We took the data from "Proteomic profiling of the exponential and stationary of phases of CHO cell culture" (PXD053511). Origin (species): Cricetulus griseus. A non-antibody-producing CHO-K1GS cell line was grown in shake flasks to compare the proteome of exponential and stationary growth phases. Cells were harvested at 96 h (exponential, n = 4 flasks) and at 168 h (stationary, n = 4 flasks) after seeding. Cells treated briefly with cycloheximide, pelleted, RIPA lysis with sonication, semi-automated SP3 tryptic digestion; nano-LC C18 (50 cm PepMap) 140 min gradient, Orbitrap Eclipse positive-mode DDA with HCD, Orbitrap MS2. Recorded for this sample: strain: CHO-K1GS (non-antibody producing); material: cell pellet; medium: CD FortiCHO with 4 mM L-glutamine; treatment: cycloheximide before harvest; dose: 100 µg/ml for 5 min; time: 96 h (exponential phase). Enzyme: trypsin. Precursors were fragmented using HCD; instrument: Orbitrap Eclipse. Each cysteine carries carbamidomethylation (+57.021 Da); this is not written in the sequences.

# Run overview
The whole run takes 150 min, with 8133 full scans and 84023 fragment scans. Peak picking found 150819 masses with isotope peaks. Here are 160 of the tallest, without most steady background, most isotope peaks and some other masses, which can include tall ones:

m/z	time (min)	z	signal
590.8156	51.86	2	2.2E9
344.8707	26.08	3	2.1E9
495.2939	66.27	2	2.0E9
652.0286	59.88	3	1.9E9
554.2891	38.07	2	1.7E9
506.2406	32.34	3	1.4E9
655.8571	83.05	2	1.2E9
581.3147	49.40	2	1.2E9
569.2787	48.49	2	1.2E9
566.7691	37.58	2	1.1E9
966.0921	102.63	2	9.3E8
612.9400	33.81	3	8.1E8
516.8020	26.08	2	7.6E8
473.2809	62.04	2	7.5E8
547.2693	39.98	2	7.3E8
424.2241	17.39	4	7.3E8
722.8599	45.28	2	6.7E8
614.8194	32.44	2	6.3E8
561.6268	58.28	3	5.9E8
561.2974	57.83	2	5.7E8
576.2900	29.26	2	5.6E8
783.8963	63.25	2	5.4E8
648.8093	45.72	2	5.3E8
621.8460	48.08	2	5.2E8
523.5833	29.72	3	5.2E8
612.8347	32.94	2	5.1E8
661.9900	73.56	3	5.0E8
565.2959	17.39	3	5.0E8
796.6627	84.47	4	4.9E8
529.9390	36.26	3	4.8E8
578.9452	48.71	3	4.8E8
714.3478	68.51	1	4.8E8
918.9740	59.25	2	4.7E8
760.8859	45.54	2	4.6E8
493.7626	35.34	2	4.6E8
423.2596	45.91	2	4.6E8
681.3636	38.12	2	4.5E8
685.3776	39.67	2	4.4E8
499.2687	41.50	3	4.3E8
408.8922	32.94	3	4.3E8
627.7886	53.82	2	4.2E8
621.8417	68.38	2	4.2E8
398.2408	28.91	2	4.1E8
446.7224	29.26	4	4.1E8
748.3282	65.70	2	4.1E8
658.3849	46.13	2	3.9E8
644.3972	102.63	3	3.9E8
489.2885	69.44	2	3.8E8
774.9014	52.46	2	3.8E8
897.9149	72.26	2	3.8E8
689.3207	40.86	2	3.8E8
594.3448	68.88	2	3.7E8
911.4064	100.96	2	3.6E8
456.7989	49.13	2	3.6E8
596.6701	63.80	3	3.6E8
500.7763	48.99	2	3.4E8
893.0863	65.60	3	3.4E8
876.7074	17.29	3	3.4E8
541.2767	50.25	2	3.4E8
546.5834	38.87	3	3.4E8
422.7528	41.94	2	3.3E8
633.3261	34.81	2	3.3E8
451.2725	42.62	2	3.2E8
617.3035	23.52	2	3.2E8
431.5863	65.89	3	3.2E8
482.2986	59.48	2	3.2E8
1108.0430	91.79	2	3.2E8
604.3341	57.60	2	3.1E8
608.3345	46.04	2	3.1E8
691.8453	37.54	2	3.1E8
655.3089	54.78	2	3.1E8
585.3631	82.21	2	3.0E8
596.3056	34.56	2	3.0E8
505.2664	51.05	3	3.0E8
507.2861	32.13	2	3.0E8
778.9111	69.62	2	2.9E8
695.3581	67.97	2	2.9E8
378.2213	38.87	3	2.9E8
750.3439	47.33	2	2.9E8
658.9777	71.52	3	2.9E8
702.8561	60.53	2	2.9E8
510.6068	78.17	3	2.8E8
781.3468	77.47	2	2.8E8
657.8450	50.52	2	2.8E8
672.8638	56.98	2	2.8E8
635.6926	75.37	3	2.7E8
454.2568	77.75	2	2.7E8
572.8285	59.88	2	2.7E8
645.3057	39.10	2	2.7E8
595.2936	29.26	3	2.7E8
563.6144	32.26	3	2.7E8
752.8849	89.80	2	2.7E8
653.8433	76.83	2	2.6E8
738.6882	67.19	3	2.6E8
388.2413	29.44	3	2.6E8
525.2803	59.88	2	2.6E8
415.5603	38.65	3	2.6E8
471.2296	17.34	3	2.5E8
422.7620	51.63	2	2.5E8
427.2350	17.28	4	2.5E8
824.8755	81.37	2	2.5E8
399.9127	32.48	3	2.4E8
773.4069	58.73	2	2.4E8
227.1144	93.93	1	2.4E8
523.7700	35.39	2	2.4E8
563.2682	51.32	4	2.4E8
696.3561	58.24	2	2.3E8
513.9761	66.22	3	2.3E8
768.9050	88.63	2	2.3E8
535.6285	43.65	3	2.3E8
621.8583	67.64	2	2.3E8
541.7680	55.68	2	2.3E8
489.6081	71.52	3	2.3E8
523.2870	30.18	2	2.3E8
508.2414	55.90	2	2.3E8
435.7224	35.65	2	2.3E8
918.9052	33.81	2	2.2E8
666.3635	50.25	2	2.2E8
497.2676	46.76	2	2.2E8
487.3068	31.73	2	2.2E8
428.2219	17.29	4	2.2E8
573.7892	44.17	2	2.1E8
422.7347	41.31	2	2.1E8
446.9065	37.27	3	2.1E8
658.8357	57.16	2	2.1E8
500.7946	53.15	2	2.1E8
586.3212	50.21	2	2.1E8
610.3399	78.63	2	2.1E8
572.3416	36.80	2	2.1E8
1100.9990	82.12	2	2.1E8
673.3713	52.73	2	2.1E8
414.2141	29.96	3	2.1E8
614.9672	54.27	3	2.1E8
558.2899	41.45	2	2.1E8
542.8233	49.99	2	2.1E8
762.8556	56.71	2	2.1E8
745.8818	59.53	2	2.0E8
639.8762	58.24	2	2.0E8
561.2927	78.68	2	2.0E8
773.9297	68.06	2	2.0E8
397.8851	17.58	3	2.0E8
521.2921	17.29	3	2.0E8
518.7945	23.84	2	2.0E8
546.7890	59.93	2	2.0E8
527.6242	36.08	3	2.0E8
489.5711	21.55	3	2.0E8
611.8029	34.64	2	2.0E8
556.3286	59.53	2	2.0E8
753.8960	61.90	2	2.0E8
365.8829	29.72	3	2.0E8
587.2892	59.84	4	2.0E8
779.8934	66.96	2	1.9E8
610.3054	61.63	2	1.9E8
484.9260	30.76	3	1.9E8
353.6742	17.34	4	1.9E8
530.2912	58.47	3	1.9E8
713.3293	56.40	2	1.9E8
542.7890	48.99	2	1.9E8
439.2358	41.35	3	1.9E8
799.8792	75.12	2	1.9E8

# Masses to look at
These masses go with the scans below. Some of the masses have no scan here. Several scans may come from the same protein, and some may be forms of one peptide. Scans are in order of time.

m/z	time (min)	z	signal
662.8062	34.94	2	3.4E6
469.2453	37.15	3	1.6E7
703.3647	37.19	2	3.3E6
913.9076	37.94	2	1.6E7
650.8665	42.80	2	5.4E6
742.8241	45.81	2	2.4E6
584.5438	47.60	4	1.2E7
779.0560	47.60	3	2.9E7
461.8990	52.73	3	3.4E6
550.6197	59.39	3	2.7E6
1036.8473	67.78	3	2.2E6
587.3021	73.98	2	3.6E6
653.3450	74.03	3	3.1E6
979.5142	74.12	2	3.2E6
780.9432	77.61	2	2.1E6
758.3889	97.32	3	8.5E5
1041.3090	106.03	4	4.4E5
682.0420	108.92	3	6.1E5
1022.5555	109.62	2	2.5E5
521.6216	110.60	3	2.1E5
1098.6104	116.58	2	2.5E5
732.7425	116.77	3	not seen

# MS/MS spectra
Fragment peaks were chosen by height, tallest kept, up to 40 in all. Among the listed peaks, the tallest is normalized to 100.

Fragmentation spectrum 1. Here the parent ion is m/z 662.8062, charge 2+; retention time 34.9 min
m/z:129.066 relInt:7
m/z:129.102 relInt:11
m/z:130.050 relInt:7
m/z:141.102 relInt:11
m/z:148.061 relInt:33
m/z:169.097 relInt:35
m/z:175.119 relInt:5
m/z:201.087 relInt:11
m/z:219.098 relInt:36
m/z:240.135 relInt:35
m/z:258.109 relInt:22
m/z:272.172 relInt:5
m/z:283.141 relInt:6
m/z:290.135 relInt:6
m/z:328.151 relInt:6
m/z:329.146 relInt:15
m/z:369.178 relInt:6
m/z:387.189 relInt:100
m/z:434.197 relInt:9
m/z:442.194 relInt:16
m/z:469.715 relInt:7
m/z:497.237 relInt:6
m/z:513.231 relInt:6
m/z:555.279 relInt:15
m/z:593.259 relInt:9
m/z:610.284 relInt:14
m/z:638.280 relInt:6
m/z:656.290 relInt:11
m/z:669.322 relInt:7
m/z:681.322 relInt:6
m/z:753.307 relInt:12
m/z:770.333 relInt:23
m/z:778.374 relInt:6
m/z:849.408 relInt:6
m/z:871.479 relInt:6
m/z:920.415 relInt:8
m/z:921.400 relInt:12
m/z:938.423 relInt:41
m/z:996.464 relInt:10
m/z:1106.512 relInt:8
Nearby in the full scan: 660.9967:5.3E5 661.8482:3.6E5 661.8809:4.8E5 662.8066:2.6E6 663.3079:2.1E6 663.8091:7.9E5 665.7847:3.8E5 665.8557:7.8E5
Sequence: AGEAPTENPAPAAE - secure
What each peak is:
b2+ 129.066
y1-H2O+ 130.050
int AP-CO 141.102
y1+ 148.061
int AP 169.097
y2-H2O+ 201.087
y2+ 219.098
int APA 240.135
b3+ 258.109
int NPA 283.141
y3+ 290.135
int PTE 328.151
b4+ 329.146
y4-H2O+ 369.178
y4+ 387.189
int PTEN 442.194
y6+ 555.279
int PTENPA 610.284
b7-H2O+ 638.280
b7+ 656.290
y7+ 669.322
b8-NH3+ 753.307
b8+ 770.333
b10-H2O+ 920.415
b10-NH3+ 921.400
b10+ 938.423
y10+ 996.464
b12+ 1106.512

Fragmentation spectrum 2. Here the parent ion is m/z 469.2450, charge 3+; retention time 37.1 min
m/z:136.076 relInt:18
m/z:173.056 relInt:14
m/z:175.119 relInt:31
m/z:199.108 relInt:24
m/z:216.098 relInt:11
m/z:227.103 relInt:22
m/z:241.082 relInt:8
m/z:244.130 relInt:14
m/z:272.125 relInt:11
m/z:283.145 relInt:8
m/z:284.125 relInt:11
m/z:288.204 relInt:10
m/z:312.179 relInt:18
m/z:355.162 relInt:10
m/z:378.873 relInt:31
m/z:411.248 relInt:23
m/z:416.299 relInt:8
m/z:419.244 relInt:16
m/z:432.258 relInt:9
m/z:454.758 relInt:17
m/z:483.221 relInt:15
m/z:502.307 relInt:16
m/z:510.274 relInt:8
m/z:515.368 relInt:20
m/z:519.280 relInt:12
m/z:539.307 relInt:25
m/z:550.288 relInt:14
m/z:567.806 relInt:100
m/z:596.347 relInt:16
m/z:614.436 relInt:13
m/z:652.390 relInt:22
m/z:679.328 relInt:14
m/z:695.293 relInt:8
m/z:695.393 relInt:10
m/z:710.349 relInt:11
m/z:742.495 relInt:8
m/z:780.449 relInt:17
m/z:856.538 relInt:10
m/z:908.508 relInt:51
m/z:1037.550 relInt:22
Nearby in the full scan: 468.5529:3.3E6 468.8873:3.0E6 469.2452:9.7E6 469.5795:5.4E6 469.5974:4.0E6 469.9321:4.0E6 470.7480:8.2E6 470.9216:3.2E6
Sequence: DGVPEGAQLQVHR - secure
What each peak is:
b2+ 173.056
y1+ 175.119
int PE-CO 199.108
int PE 227.103
a3+ 244.130
b3+ 272.125
int PEG 284.125
y2+ 312.179
int PEGA 355.162
y10+++ 378.873
y3+ 411.248
y8++ 454.758
int PEGAQ 483.221
y9-H2O++ 510.274
y9++ 519.280
y4+ 539.307
y10++ 567.806
y5+ 652.390
y6+ 780.449
y8+ 908.508
y9+ 1037.550
Apparently also in the isolation window: TNSTFNQVVLKR [z=3] - b2+ 216.098, y3+ 416.299, y4+ 515.368, y5+ 614.436, y6+ 742.495, y7+ 856.538

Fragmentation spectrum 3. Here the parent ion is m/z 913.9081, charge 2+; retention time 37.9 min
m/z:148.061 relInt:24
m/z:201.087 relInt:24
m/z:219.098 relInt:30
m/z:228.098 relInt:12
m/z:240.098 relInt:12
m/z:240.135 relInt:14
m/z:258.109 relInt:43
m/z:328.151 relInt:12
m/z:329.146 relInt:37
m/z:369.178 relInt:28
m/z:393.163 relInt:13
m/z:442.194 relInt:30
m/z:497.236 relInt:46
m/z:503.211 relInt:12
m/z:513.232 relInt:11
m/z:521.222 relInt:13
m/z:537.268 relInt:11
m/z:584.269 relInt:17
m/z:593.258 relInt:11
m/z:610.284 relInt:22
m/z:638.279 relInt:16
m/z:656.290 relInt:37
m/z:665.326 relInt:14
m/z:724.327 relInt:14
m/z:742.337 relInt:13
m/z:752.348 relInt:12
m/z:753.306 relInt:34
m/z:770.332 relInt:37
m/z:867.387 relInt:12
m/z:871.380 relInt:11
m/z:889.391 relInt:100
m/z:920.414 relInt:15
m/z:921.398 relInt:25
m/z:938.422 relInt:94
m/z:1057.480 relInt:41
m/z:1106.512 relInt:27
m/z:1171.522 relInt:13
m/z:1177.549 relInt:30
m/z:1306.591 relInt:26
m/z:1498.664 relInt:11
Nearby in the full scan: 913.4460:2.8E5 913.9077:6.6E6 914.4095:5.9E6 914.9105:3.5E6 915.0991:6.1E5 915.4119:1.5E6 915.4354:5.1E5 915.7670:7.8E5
Relative to scan 1, this peptide measures about 502.20 Da heavier. Recurring here: scan 1's b3+, b4+, b7+, b8+, b10+, b12+, y1+ and y2+. Moved by the same mass: scan 1's y4+ to 889.391 (y9+ here), y6+ to 1057.480 (y11+ here), y7+ to 1171.522 (y12+ here), y10+ to 1498.664 (y15+ here).
Sequence: AGEAPTENPAPAAEQSSAE - secure
What each peak is:
y1+ 148.061
y2-H2O+ 201.087
y2+ 219.098
b3-H2O+ 240.098
int APA 240.135
b3+ 258.109
int PTE 328.151
b4+ 329.146
int PAAE 369.178
y4+ 393.163
int PTEN 442.194
int PAAEQ 497.236
y5-H2O+ 503.211
y5+ 521.222
int PAPAAE 537.268
int PAAEQS 584.269
int PTENPA 610.284
b7-H2O+ 638.279
b7+ 656.290
a8+ 742.337
b8-NH3+ 753.306
b8+ 770.332
b9+ 867.387
y9-H2O+ 871.380
y9+ 889.391
b10-H2O+ 920.414
b10-NH3+ 921.398
b10+ 938.422
y11+ 1057.480
b12+ 1106.512
y12+ 1171.522
b13+ 1177.549
b14+ 1306.591
y15+ 1498.664

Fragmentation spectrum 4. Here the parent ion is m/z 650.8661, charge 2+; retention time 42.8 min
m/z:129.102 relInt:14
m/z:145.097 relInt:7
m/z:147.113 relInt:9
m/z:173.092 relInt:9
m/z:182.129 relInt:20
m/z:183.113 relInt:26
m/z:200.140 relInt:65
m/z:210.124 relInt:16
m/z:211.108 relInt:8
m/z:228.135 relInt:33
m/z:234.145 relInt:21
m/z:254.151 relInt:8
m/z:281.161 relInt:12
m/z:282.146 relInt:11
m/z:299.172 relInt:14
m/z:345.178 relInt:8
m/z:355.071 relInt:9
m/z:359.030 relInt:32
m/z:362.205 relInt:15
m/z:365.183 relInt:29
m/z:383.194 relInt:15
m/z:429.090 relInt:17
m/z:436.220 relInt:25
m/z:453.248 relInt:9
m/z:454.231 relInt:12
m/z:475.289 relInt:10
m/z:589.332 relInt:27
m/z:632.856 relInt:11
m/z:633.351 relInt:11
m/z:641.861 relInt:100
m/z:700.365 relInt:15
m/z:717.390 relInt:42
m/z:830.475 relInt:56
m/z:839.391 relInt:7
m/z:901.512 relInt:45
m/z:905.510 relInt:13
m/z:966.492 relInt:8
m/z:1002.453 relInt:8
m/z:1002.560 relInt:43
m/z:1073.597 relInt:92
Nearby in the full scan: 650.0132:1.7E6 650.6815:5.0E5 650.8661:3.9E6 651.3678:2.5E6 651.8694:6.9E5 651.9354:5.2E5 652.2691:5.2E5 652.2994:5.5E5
Sequence: QVATALQNLQSK - secure
What each peak is:
y1-H2O+ 129.102
int AT-CO 145.097
y1+ 147.113
int AT 173.092
a2+ 200.140
b2-H2O+ 210.124
b2-NH3+ 211.108
b2+ 228.135
y2+ 234.145
b3-H2O+ 281.161
b3-NH3+ 282.146
b3+ 299.172
y3-NH3+ 345.178
y3+ 362.205
b4-NH3+ 383.194
b5-H2O+ 453.248
b5-NH3+ 454.231
y4+ 475.289
y5+ 589.332
parent-H2O++ 641.861
y6-NH3+ 700.365
y6+ 717.390
y7+ 830.475
y8+ 901.512
y9+ 1002.560
y10+ 1073.597

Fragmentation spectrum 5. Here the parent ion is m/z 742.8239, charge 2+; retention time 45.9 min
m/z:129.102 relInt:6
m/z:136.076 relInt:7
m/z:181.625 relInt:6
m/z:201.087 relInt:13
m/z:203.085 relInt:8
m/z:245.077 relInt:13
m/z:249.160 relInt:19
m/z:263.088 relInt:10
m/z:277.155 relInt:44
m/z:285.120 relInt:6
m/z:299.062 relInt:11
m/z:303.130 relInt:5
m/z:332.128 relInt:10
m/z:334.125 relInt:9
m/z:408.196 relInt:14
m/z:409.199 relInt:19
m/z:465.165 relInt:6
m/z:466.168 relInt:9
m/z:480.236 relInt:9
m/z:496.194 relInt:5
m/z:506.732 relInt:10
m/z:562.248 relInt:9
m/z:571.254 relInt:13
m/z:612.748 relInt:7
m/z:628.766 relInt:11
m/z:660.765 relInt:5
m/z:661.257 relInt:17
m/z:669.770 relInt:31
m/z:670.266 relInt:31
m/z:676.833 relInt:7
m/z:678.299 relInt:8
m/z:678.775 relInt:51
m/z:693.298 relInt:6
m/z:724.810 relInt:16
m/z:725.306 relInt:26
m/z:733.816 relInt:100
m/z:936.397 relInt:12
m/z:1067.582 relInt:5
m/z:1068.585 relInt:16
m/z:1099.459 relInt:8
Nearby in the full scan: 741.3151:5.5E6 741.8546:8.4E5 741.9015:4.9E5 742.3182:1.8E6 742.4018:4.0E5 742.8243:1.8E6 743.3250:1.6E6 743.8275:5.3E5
Sequence: none found

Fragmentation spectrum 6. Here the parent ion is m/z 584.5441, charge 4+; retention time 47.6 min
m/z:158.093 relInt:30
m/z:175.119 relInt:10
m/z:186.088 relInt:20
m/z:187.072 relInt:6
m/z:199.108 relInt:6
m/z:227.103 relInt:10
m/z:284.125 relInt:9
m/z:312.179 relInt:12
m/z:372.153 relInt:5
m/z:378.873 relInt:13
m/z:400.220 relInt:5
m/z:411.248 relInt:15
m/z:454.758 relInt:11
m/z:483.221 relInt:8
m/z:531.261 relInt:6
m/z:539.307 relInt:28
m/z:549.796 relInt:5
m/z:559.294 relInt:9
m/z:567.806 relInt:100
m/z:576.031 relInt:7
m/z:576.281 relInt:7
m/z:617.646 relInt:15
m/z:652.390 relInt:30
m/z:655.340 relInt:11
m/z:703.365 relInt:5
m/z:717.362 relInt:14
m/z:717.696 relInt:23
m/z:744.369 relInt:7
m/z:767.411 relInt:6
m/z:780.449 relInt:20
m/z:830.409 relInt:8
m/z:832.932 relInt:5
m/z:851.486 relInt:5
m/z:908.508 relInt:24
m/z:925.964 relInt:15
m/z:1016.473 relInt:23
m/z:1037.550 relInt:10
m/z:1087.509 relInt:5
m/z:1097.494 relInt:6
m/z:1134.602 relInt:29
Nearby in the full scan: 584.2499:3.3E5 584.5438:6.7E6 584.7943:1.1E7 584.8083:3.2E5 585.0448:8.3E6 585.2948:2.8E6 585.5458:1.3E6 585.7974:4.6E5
Relative to scan 2, this peptide measures about 929.43 Da heavier. The peaks in common include that scan's y4+, y5+, y6+, y8+, y8++, y9+, y10++ and y10+++.
Sequence: NAGEIGEMKDGVPEGAQLQVHR - secure
What each peak is:
a2+ 158.093
y1+ 175.119
b2+ 186.088
int GE 187.072
int PE-CO 199.108
int PE 227.103
int PEG 284.125
y2+ 312.179
b4+ 372.153
y10+++ 378.873
int KDGV 400.220
y3+ 411.248
y8++ 454.758
int PEGAQ 483.221
y4+ 539.307
y10-NH3++ 559.294
y10++ 567.806
y17+++ 617.646
y5+ 652.390
y18+++ 655.340
y13++ 703.365
y20+++ 717.362
y20+++ 13C 717.696
y14++ 767.411
y6+ 780.449
y15++ 832.932
y7+ 851.486
y8+ 908.508
y17++ 925.964
y9+ 1037.550
y10+ 1134.602

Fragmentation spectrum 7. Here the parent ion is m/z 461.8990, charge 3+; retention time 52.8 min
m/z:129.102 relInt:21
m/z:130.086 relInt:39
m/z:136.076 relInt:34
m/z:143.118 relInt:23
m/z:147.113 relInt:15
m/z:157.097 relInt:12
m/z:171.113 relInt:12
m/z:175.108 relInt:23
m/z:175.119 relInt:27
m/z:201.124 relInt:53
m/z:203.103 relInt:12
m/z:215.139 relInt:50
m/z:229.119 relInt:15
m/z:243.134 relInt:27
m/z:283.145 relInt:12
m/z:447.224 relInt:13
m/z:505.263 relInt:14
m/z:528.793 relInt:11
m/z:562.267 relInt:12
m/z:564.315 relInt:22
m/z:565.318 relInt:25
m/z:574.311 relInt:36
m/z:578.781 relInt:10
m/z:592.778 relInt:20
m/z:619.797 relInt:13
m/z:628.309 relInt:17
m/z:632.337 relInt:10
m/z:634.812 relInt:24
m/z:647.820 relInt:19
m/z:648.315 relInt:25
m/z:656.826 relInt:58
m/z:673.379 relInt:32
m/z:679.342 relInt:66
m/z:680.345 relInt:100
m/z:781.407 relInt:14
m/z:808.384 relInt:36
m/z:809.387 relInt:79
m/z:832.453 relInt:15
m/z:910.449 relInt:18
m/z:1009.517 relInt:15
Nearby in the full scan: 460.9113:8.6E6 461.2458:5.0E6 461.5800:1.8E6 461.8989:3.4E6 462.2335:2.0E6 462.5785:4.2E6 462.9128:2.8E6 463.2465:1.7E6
Sequence: no reliable match

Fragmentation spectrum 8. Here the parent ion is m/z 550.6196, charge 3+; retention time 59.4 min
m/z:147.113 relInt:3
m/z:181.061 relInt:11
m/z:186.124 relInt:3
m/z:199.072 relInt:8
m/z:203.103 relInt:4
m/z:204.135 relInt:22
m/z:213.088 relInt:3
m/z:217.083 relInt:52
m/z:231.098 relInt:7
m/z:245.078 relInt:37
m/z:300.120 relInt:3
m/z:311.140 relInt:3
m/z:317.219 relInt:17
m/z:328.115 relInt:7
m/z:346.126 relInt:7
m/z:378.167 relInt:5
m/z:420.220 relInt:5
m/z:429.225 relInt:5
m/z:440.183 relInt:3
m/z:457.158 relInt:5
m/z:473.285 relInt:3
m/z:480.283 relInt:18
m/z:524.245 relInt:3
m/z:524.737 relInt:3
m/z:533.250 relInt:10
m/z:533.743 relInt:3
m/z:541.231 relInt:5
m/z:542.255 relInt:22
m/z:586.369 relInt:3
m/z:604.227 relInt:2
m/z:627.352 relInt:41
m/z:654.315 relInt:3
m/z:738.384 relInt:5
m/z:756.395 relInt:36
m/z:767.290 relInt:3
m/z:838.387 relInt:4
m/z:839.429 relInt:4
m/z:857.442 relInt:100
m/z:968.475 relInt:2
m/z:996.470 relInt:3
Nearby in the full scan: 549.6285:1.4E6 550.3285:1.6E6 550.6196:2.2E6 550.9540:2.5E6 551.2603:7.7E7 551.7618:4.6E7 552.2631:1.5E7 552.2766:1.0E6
Sequence: GPRPWEDPELLQGR - uncertain; or EDQIYRIDHYLGK - outside chance
The evidence is split between these peptides.
What each peak is (top candidate):
y4+ 473.285
y5+ 586.369
b7+ 838.387

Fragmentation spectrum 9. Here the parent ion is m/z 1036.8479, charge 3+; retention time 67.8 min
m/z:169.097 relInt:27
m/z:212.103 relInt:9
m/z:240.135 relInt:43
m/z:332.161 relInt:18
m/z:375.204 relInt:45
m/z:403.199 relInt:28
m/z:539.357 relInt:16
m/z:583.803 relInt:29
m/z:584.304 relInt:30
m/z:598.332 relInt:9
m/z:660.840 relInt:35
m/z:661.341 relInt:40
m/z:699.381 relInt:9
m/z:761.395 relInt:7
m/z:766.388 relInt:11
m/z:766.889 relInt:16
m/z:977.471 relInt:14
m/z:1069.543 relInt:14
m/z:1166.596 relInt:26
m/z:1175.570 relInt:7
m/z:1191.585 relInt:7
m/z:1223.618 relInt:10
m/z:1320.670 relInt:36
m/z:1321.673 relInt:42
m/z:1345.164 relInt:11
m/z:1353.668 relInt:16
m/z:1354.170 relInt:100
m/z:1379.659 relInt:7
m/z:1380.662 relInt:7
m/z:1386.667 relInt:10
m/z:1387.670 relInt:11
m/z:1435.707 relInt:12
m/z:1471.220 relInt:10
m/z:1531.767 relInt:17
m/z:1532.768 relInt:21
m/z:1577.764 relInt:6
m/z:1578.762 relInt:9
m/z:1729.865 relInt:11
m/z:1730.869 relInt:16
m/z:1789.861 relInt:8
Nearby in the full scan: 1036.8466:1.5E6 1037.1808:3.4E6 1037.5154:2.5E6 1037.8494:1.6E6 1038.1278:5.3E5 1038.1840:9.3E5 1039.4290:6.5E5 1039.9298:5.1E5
Sequence: APAYPVELQGHSEPTPNPGPPSWTGPTPAR - probable
What each peak is:
b2+ 169.097
int PN 212.103
b3+ 240.135
int PAY 332.161
a4+ 375.204
b4+ 403.199
y11++ 583.803
y11++ 13C 584.304
y6+ 598.332
y13++ 660.840
y13++ 13C 661.341
y7+ 699.381
y15++ 766.388
y15++ 13C 766.889
y10+ 1069.543
y11+ 1166.596
y12+ 1223.618
y13+ 1320.670
y13+ 13C 1321.673
y26-NH3++ 1345.164
y26++ 1353.668
b13+ 1379.659
b13+ 13C 1380.662
y15+ 1531.767
y15+ 13C 1532.768
b15+ 1577.764
b15+ 13C 1578.762
y17+ 1729.865
y17+ 13C 1730.869

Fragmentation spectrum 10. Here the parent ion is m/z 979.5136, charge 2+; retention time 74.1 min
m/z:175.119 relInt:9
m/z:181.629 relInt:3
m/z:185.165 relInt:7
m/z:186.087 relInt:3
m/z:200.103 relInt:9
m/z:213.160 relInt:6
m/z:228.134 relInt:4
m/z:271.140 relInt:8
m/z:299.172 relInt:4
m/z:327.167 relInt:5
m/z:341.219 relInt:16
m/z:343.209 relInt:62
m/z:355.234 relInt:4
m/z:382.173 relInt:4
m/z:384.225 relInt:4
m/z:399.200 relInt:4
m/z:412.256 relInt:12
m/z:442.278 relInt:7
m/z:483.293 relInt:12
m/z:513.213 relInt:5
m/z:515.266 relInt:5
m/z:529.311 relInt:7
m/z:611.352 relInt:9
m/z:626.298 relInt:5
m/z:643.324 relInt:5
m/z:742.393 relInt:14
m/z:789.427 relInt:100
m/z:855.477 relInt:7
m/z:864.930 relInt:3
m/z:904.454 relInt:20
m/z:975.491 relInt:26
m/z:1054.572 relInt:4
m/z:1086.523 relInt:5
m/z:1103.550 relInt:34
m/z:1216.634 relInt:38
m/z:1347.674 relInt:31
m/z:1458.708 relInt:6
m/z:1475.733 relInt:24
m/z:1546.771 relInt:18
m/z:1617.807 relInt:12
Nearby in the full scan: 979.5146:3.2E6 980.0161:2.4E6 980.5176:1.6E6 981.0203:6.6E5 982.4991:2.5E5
Sequence: LVQAAQMLQADPYSVPAR - secure
What each peak is:
y1+ 175.119
a2+ 185.165
int QA 200.103
b2+ 213.160
int VQ 228.134
int QAA 271.140
int VQA 299.172
b3+ 341.219
y3+ 343.209
int QAAQ 399.200
b4+ 412.256
y4+ 442.278
b5+ 483.293
y5+ 529.311
b6+ 611.352
b7+ 742.393
y7+ 789.427
b8+ 855.477
y16-NH3++ 864.930
y8+ 904.454
y9+ 975.491
b10+ 1054.572
y10-NH3+ 1086.523
y10+ 1103.550
y11+ 1216.634
y12+ 1347.674
y13-NH3+ 1458.708
y13+ 1475.733
y14+ 1546.771
y15+ 1617.807

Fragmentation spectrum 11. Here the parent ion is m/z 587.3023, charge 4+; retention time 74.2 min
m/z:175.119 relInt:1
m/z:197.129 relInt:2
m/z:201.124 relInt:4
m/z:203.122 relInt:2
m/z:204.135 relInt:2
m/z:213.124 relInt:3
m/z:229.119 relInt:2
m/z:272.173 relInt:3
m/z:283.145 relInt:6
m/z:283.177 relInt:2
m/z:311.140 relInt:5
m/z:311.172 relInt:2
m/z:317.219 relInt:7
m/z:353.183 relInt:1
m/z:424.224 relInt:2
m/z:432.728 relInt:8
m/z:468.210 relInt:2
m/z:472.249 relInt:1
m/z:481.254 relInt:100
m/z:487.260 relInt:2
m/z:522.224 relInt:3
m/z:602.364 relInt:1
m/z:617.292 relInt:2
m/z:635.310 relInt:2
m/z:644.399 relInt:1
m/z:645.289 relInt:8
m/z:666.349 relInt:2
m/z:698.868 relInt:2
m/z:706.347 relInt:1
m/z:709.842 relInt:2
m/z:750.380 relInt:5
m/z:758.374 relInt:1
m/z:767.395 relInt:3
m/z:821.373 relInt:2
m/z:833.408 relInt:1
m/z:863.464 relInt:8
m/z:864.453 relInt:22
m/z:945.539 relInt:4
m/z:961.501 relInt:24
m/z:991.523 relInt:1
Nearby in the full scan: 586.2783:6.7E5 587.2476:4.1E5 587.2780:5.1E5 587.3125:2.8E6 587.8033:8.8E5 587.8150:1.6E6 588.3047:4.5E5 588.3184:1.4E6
Sequence: unassigned

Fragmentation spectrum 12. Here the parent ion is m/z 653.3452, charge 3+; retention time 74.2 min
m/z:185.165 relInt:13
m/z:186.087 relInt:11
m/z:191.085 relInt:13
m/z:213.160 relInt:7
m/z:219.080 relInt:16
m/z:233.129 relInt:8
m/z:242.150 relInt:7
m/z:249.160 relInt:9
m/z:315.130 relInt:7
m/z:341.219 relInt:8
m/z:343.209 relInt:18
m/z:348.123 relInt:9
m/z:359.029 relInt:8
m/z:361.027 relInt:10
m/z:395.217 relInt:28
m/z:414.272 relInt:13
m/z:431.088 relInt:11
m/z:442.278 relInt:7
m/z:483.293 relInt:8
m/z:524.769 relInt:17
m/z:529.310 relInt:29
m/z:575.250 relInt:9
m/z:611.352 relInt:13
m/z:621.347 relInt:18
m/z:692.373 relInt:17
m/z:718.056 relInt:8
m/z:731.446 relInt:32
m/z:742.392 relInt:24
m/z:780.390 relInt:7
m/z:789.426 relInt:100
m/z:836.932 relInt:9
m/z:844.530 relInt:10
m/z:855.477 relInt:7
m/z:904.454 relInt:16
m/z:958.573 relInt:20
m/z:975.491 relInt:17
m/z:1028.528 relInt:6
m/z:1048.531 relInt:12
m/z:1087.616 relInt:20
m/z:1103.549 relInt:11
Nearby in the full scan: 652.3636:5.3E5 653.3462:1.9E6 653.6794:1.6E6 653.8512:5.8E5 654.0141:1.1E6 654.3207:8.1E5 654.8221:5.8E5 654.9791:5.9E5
The same neutral mass as scan 10, at another charge and at about the same time. The peaks in common include scan 10's b8+, y3+, y4+, y5+, y7+, y8+, y9+ and y10+.
Sequence: LVQAAQMLQADPYSVPAR - secure
What each peak is:
a2+ 185.165
b2+ 213.160
int LQ 242.150
int QAD 315.130
b3+ 341.219
y3+ 343.209
y7++ 395.217
y4+ 442.278
b5+ 483.293
y5+ 529.310
b6+ 611.352
y6+ 692.373
b7+ 742.392
y7+ 789.426
b8+ 855.477
y8+ 904.454
y9+ 975.491
y10+ 1103.549
Apparently also in the isolation window: M[Oxidation]AENLGFLGPLK [z=2] - b2+ 219.080, b3+ 348.123, y4+ 414.272, b5+ 575.250, y7+ 731.446, y8+ 844.530, y9+ 958.573, y10+ 1087.616

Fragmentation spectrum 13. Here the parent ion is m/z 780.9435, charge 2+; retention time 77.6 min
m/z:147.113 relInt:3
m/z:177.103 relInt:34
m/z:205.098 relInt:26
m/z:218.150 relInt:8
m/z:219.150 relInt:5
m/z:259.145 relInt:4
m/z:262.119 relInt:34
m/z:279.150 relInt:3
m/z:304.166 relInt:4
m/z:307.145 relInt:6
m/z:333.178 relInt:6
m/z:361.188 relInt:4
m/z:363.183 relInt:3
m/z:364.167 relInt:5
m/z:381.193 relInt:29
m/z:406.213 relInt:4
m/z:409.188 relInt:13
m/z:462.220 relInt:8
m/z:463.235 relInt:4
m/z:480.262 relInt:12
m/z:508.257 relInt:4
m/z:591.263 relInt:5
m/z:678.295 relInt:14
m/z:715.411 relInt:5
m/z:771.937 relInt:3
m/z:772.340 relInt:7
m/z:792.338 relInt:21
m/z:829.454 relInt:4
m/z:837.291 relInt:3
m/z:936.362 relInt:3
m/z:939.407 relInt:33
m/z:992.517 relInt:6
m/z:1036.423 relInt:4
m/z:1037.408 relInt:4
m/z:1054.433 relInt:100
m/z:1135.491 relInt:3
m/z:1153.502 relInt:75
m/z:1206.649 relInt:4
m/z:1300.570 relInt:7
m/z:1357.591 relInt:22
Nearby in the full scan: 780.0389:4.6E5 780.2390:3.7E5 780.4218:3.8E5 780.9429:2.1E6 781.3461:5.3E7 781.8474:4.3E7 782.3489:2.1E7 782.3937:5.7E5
Sequence: QLLTLYNPTGTALR - probable
What each peak is:
y7+ 715.411
parent-H2O++ 771.937
y8+ 829.454
y9+ 992.517
y11+ 1206.649
Apparently also in the isolation window: GFGFVDFNSEEDAK [z=2] - y1+ 147.113, b2+ 205.098, y2+ 218.150, b3+ 262.119, y3+ 333.178, b4+ 409.188, y4+ 462.220, b5+ 508.257, y5+ 591.263, y6+ 678.295, y7+ 792.338, y8+ 939.407, y9+ 1054.433, y10+ 1153.502, y11+ 1300.570, y12+ 1357.591

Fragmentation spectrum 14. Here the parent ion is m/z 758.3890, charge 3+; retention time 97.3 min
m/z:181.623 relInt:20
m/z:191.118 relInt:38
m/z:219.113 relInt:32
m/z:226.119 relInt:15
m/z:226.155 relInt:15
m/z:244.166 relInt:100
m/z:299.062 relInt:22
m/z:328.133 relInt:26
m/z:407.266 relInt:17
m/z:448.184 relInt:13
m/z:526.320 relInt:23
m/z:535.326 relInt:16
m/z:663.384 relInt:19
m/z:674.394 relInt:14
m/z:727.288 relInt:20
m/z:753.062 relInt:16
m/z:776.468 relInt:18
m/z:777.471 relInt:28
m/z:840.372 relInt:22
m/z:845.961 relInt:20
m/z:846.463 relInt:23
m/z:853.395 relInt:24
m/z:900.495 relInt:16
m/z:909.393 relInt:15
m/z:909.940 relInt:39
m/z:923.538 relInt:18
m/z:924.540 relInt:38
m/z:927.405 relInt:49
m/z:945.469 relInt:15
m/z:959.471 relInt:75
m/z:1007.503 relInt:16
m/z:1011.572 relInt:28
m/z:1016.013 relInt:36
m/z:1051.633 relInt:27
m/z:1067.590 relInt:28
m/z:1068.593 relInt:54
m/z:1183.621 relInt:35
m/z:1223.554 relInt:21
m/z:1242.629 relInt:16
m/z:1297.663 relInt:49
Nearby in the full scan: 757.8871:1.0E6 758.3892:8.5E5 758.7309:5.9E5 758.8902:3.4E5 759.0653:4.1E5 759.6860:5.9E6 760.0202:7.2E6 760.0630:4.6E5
Sequence: TEAGATLTVKEDQVFPMNPPK - uncertain
What each peak is:
y2-H2O+ 226.155
y2+ 244.166
b17++ 909.940
Apparently also in the isolation window: FANDGSFLQQFLK [z=2] - b2+ 219.113, y3+ 407.266, b4+ 448.184, y4+ 535.326, y5+ 663.384, y6+ 776.468, y7+ 923.538, y9+ 1067.590

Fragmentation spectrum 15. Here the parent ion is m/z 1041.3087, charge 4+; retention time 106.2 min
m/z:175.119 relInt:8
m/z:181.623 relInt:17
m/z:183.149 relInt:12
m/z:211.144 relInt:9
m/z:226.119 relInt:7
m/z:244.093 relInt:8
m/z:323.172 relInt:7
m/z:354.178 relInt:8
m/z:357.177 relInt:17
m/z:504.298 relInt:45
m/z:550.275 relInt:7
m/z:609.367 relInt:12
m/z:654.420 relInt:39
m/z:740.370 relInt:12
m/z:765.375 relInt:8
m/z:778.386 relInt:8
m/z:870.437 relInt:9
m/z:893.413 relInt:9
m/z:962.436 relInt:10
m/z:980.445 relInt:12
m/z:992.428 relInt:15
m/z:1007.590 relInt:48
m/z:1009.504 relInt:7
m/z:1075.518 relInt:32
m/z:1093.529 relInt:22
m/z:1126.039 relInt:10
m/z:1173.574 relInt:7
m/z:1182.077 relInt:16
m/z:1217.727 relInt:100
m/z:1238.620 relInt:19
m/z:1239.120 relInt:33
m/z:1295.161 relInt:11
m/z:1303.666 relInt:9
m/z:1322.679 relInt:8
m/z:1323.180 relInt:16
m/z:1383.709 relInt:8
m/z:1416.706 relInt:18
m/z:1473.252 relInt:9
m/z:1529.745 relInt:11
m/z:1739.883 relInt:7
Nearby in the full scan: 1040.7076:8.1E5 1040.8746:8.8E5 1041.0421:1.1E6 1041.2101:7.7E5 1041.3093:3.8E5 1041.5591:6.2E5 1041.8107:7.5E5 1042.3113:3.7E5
Sequence: NAQHVEVDSIPLPDMPHAPSNILIQDIPLPGAQPPSILK - probable
What each peak is:
int IP-CO 183.149
int IP 211.144
int QP 226.119
int QD 244.093
int QPP 323.172
int PGAQ 354.178
int IQD 357.177
y10++ 504.298
b5+ 550.275
y12++ 609.367
y6+ 654.420
b7+ 778.386
b8+ 893.413
b9-H2O+ 962.436
b9+ 980.445
y10+ 1007.590
b10-H2O+ 1075.518
b10+ 1093.529
b22++ 1182.077
y12+ 1217.727
b23++ 1238.620
b23++ 13C 1239.120
b24++ 1295.161
b12+ 1303.666
b26++ 1416.706
b27++ 1473.252

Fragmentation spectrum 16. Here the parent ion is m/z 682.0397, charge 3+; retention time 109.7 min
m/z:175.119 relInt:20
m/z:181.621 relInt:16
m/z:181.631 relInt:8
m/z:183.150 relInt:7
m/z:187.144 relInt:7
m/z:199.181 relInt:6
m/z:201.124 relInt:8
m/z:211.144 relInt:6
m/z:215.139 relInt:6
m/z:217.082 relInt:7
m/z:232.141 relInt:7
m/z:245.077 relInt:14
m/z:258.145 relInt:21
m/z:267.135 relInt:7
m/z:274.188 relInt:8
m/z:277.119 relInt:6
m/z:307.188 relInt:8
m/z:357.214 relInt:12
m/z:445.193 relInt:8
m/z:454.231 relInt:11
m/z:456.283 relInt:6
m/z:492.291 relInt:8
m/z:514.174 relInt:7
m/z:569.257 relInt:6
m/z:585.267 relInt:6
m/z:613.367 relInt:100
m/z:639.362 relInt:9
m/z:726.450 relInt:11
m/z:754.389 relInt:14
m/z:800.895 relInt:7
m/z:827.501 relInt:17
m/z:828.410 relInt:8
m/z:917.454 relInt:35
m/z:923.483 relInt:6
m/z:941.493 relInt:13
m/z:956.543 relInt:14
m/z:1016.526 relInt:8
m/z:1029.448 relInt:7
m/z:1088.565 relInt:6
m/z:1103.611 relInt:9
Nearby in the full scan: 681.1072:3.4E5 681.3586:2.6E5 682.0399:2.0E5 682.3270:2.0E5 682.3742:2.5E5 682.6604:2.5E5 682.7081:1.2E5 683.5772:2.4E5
Sequence: SGLVVEDQLFETLPLEVR - secure
What each peak is:
y1+ 175.119
int LP-CO 183.150
int TL-CO 187.144
int LP 211.144
int TL 215.139
b3+ 258.145
y2+ 274.188
int FE 277.119
y5++ 307.188
b4+ 357.214
b5+ 456.283
y5+ 613.367
y6+ 726.450
y7+ 827.501
b8+ 828.410
b9-H2O+ 923.483
b9+ 941.493
y8+ 956.543
b10+ 1088.565
y9+ 1103.611
Apparently also in the isolation window: DELSPASSGNAVYDFFIGR [z=3] - y2+ 232.141, b2+ 245.077, b4+ 445.193, y4+ 492.291, y5+ 639.362, y6+ 754.389, y7+ 917.454, y8+ 1016.526, b11+ 1029.448

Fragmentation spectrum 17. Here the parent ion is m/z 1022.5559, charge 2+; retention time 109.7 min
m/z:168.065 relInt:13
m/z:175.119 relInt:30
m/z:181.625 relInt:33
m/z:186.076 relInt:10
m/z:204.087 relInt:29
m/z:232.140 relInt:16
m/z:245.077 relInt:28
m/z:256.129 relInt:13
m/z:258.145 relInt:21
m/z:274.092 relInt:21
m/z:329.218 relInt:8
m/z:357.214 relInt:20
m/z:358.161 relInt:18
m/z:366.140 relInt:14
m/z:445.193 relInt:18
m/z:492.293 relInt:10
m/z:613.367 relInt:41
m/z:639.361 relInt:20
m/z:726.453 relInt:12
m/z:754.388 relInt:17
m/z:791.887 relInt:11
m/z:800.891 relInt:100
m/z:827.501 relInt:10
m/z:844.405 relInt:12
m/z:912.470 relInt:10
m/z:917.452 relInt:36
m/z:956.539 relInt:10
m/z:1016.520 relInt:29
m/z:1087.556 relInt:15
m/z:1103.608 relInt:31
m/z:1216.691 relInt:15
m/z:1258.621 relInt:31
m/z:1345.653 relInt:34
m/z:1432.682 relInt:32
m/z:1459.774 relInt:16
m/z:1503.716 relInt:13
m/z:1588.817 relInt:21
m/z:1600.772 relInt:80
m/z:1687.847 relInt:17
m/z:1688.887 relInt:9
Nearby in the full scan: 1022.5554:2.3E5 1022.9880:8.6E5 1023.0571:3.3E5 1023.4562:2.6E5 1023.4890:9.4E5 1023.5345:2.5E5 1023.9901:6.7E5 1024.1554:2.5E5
The same neutral mass as scan 16, at another charge and at about the same time. The peaks in common include that scan's b3+, b4+, y1+, y5+, y6+, y7+, y8+ and y9+.
Sequence: SGLVVEDQLFETLPLEVR - secure
What each peak is:
y1+ 175.119
b3+ 258.145
a4+ 329.218
b4+ 357.214
y5+ 613.367
y6+ 726.453
y7+ 827.501
y8+ 956.539
y9+ 1103.608
y10+ 1216.691
y12+ 1459.774
y13+ 1588.817
Apparently also in the isolation window: DELSPASSGNAVYDFFIGR [z=2] - y2+ 232.140, b2+ 245.077, b3+ 358.161, b4+ 445.193, y4+ 492.293, y5+ 639.361, y6+ 754.388, y7+ 917.452, y8+ 1016.520, y9+ 1087.556, y11+ 1258.621, y12+ 1345.653, y13+ 1432.682, y14+ 1503.716, y15+ 1600.772

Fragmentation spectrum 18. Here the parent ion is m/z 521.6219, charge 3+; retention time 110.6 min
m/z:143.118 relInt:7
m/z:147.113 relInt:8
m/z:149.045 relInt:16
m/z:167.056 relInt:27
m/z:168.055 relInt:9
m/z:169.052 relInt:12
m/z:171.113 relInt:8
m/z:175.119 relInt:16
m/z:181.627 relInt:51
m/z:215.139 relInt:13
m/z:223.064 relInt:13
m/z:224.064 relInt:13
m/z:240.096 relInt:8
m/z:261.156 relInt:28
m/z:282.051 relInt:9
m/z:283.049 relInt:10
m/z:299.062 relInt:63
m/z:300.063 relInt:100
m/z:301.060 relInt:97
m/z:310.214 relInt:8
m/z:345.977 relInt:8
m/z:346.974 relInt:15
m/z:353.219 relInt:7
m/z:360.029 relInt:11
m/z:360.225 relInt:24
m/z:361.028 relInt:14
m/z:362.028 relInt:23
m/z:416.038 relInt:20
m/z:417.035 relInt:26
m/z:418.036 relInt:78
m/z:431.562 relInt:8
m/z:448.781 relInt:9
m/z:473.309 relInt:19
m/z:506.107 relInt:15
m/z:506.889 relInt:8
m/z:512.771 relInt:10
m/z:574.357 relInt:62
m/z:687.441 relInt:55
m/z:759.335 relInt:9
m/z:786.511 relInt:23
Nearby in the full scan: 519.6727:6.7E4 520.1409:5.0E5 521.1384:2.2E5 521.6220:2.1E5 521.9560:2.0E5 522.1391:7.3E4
Sequence: unassigned

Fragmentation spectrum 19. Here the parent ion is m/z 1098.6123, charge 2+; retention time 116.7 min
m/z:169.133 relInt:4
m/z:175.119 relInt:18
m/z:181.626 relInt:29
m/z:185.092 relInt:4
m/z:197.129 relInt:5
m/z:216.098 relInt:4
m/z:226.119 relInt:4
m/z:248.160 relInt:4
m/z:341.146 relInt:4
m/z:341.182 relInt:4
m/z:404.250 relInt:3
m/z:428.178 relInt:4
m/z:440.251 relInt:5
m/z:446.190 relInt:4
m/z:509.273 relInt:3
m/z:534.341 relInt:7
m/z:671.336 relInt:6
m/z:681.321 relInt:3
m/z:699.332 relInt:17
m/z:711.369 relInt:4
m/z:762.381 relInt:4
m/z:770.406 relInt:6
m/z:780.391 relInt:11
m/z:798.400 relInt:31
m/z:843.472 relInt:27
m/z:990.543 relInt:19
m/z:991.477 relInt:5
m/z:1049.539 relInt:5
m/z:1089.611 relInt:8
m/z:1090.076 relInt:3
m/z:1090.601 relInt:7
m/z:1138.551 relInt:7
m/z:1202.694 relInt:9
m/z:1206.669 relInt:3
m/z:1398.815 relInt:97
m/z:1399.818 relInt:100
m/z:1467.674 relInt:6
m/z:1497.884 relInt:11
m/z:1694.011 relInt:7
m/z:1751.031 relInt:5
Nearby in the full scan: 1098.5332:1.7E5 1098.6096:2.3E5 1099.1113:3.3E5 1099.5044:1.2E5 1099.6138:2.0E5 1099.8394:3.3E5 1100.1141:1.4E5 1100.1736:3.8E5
Sequence: SPSSSGPVVPVLVFPPDLVFR - secure
What each peak is:
int PV-CO 169.133
y1+ 175.119
b2+ 185.092
int PV 197.129
b4-H2O+ 341.146
int SGPV 341.182
b5-H2O+ 428.178
b5+ 446.190
y4+ 534.341
a8+ 671.336
b8-H2O+ 681.321
b8+ 699.332
a9+ 770.406
b9-H2O+ 780.391
b9+ 798.400
y7+ 843.472
y8+ 990.543
y9+ 1089.611
y10+ 1202.694
b13+ 1206.669
y12+ 1398.815
y12+ 13C 1399.818
y13+ 1497.884
y15+ 1694.011
y16+ 1751.031

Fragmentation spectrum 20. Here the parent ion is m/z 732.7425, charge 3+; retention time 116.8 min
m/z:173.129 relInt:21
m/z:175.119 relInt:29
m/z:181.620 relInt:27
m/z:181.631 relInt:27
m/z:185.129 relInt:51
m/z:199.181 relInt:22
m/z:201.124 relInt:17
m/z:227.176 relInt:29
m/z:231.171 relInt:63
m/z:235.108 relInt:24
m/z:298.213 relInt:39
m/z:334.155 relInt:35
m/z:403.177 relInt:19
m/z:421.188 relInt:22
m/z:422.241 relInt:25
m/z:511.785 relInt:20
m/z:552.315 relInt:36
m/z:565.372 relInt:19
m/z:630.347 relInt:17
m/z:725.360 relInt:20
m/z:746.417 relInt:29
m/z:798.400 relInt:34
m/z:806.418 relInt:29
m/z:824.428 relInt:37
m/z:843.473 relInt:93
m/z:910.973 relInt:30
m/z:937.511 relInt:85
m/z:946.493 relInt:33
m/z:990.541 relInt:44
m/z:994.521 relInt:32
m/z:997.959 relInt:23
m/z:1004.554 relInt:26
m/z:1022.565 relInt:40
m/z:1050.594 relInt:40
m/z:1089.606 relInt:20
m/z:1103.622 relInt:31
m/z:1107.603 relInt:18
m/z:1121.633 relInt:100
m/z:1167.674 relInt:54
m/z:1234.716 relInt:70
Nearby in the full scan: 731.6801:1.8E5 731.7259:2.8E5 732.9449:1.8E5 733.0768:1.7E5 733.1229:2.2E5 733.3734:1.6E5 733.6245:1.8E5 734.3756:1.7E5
Same neutral mass as scan 19, in a different charge state and at about the same time. The peaks in common include scan 19's b9+, y1+, y7+, y8+ and y9+.
Sequence: SPSSSGPVVPVLVFPPDLVFR - probable
What each peak is:
y1+ 175.119
y7++ 422.241
y6+ 746.417
b9+ 798.400
y7+ 843.473
y8+ 990.541
b11+ 994.521
y9+ 1089.606
b12+ 1107.603

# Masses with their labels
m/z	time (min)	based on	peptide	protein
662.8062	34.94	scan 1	AGEAPTENPAPAAE	Y box protein 3 (A0A8C2MGZ1)
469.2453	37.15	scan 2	DGVPEGAQLQVHR	Y box protein 3 (A0A8C2MGZ1)
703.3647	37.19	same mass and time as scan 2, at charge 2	DGVPEGAQLQVHR	Y box protein 3 (A0A8C2MGZ1)
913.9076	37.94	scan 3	AGEAPTENPAPAAEQSSAE	Y box protein 3 (A0A8C2MGZ1)
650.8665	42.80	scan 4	QVATALQNLQSK	Vcl
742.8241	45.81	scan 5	unassigned	-
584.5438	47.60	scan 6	NAGEIGEMKDGVPEGAQLQVHR	Y box protein 3 (A0A8C2MGZ1)
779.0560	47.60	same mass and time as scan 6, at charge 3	NAGEIGEMKDGVPEGAQLQVHR	Y box protein 3 (A0A8C2MGZ1)
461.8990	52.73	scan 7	unassigned	-
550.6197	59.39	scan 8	GPRPWEDPELLQGR (uncertain)	Cytochrome c oxidase assembly protein COX16 homolog, mitochondrial (G3H1N2), if the peptide is right
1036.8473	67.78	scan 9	APAYPVELQGHSEPTPNPGPPSWTGPTPAR	Mospd3
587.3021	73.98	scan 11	unassigned	-
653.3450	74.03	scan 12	LVQAAQMLQADPYSVPAR	Vcl
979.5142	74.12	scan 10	LVQAAQMLQADPYSVPAR	Vcl
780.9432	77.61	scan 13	QLLTLYNPTGTALR	Mospd3
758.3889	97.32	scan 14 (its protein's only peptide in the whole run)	TEAGATLTVKEDQVFPMNPPK (uncertain)	Myh2, if the peptide is right (rests on one peptide)
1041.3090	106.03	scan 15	NAQHVEVDSIPLPDMPHAPSNILIQDIPLPGAQPPSILK	Wbp11
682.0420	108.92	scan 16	SGLVVEDQLFETLPLEVR	Lrrc8d
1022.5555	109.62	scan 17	SGLVVEDQLFETLPLEVR	Lrrc8d
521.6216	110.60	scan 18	unassigned	-
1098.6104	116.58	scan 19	SPSSSGPVVPVLVFPPDLVFR	Mospd3
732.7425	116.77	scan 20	SPSSSGPVVPVLVFPPDLVFR	Mospd3

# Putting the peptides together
- Scans 1, 2, 3 and 6: 4 peptides of Y box protein 3 (A0A8C2MGZ1). These scans cover residues 183-204 and 274-292 of its 292 residues.
- Scans 4, 10 and 12: 2 peptides of Vinculin (Vcl, A0A8C2MQX8). These scans cover residues 88-105 and 465-476 of its 1134 residues.
- Scans 9, 13, 19 and 20: 3 peptides of Motile sperm domain-containing protein 3 (Mospd3, G3I665). These scans cover residues 24-44, 53-66 and 137-166 of its 235 residues.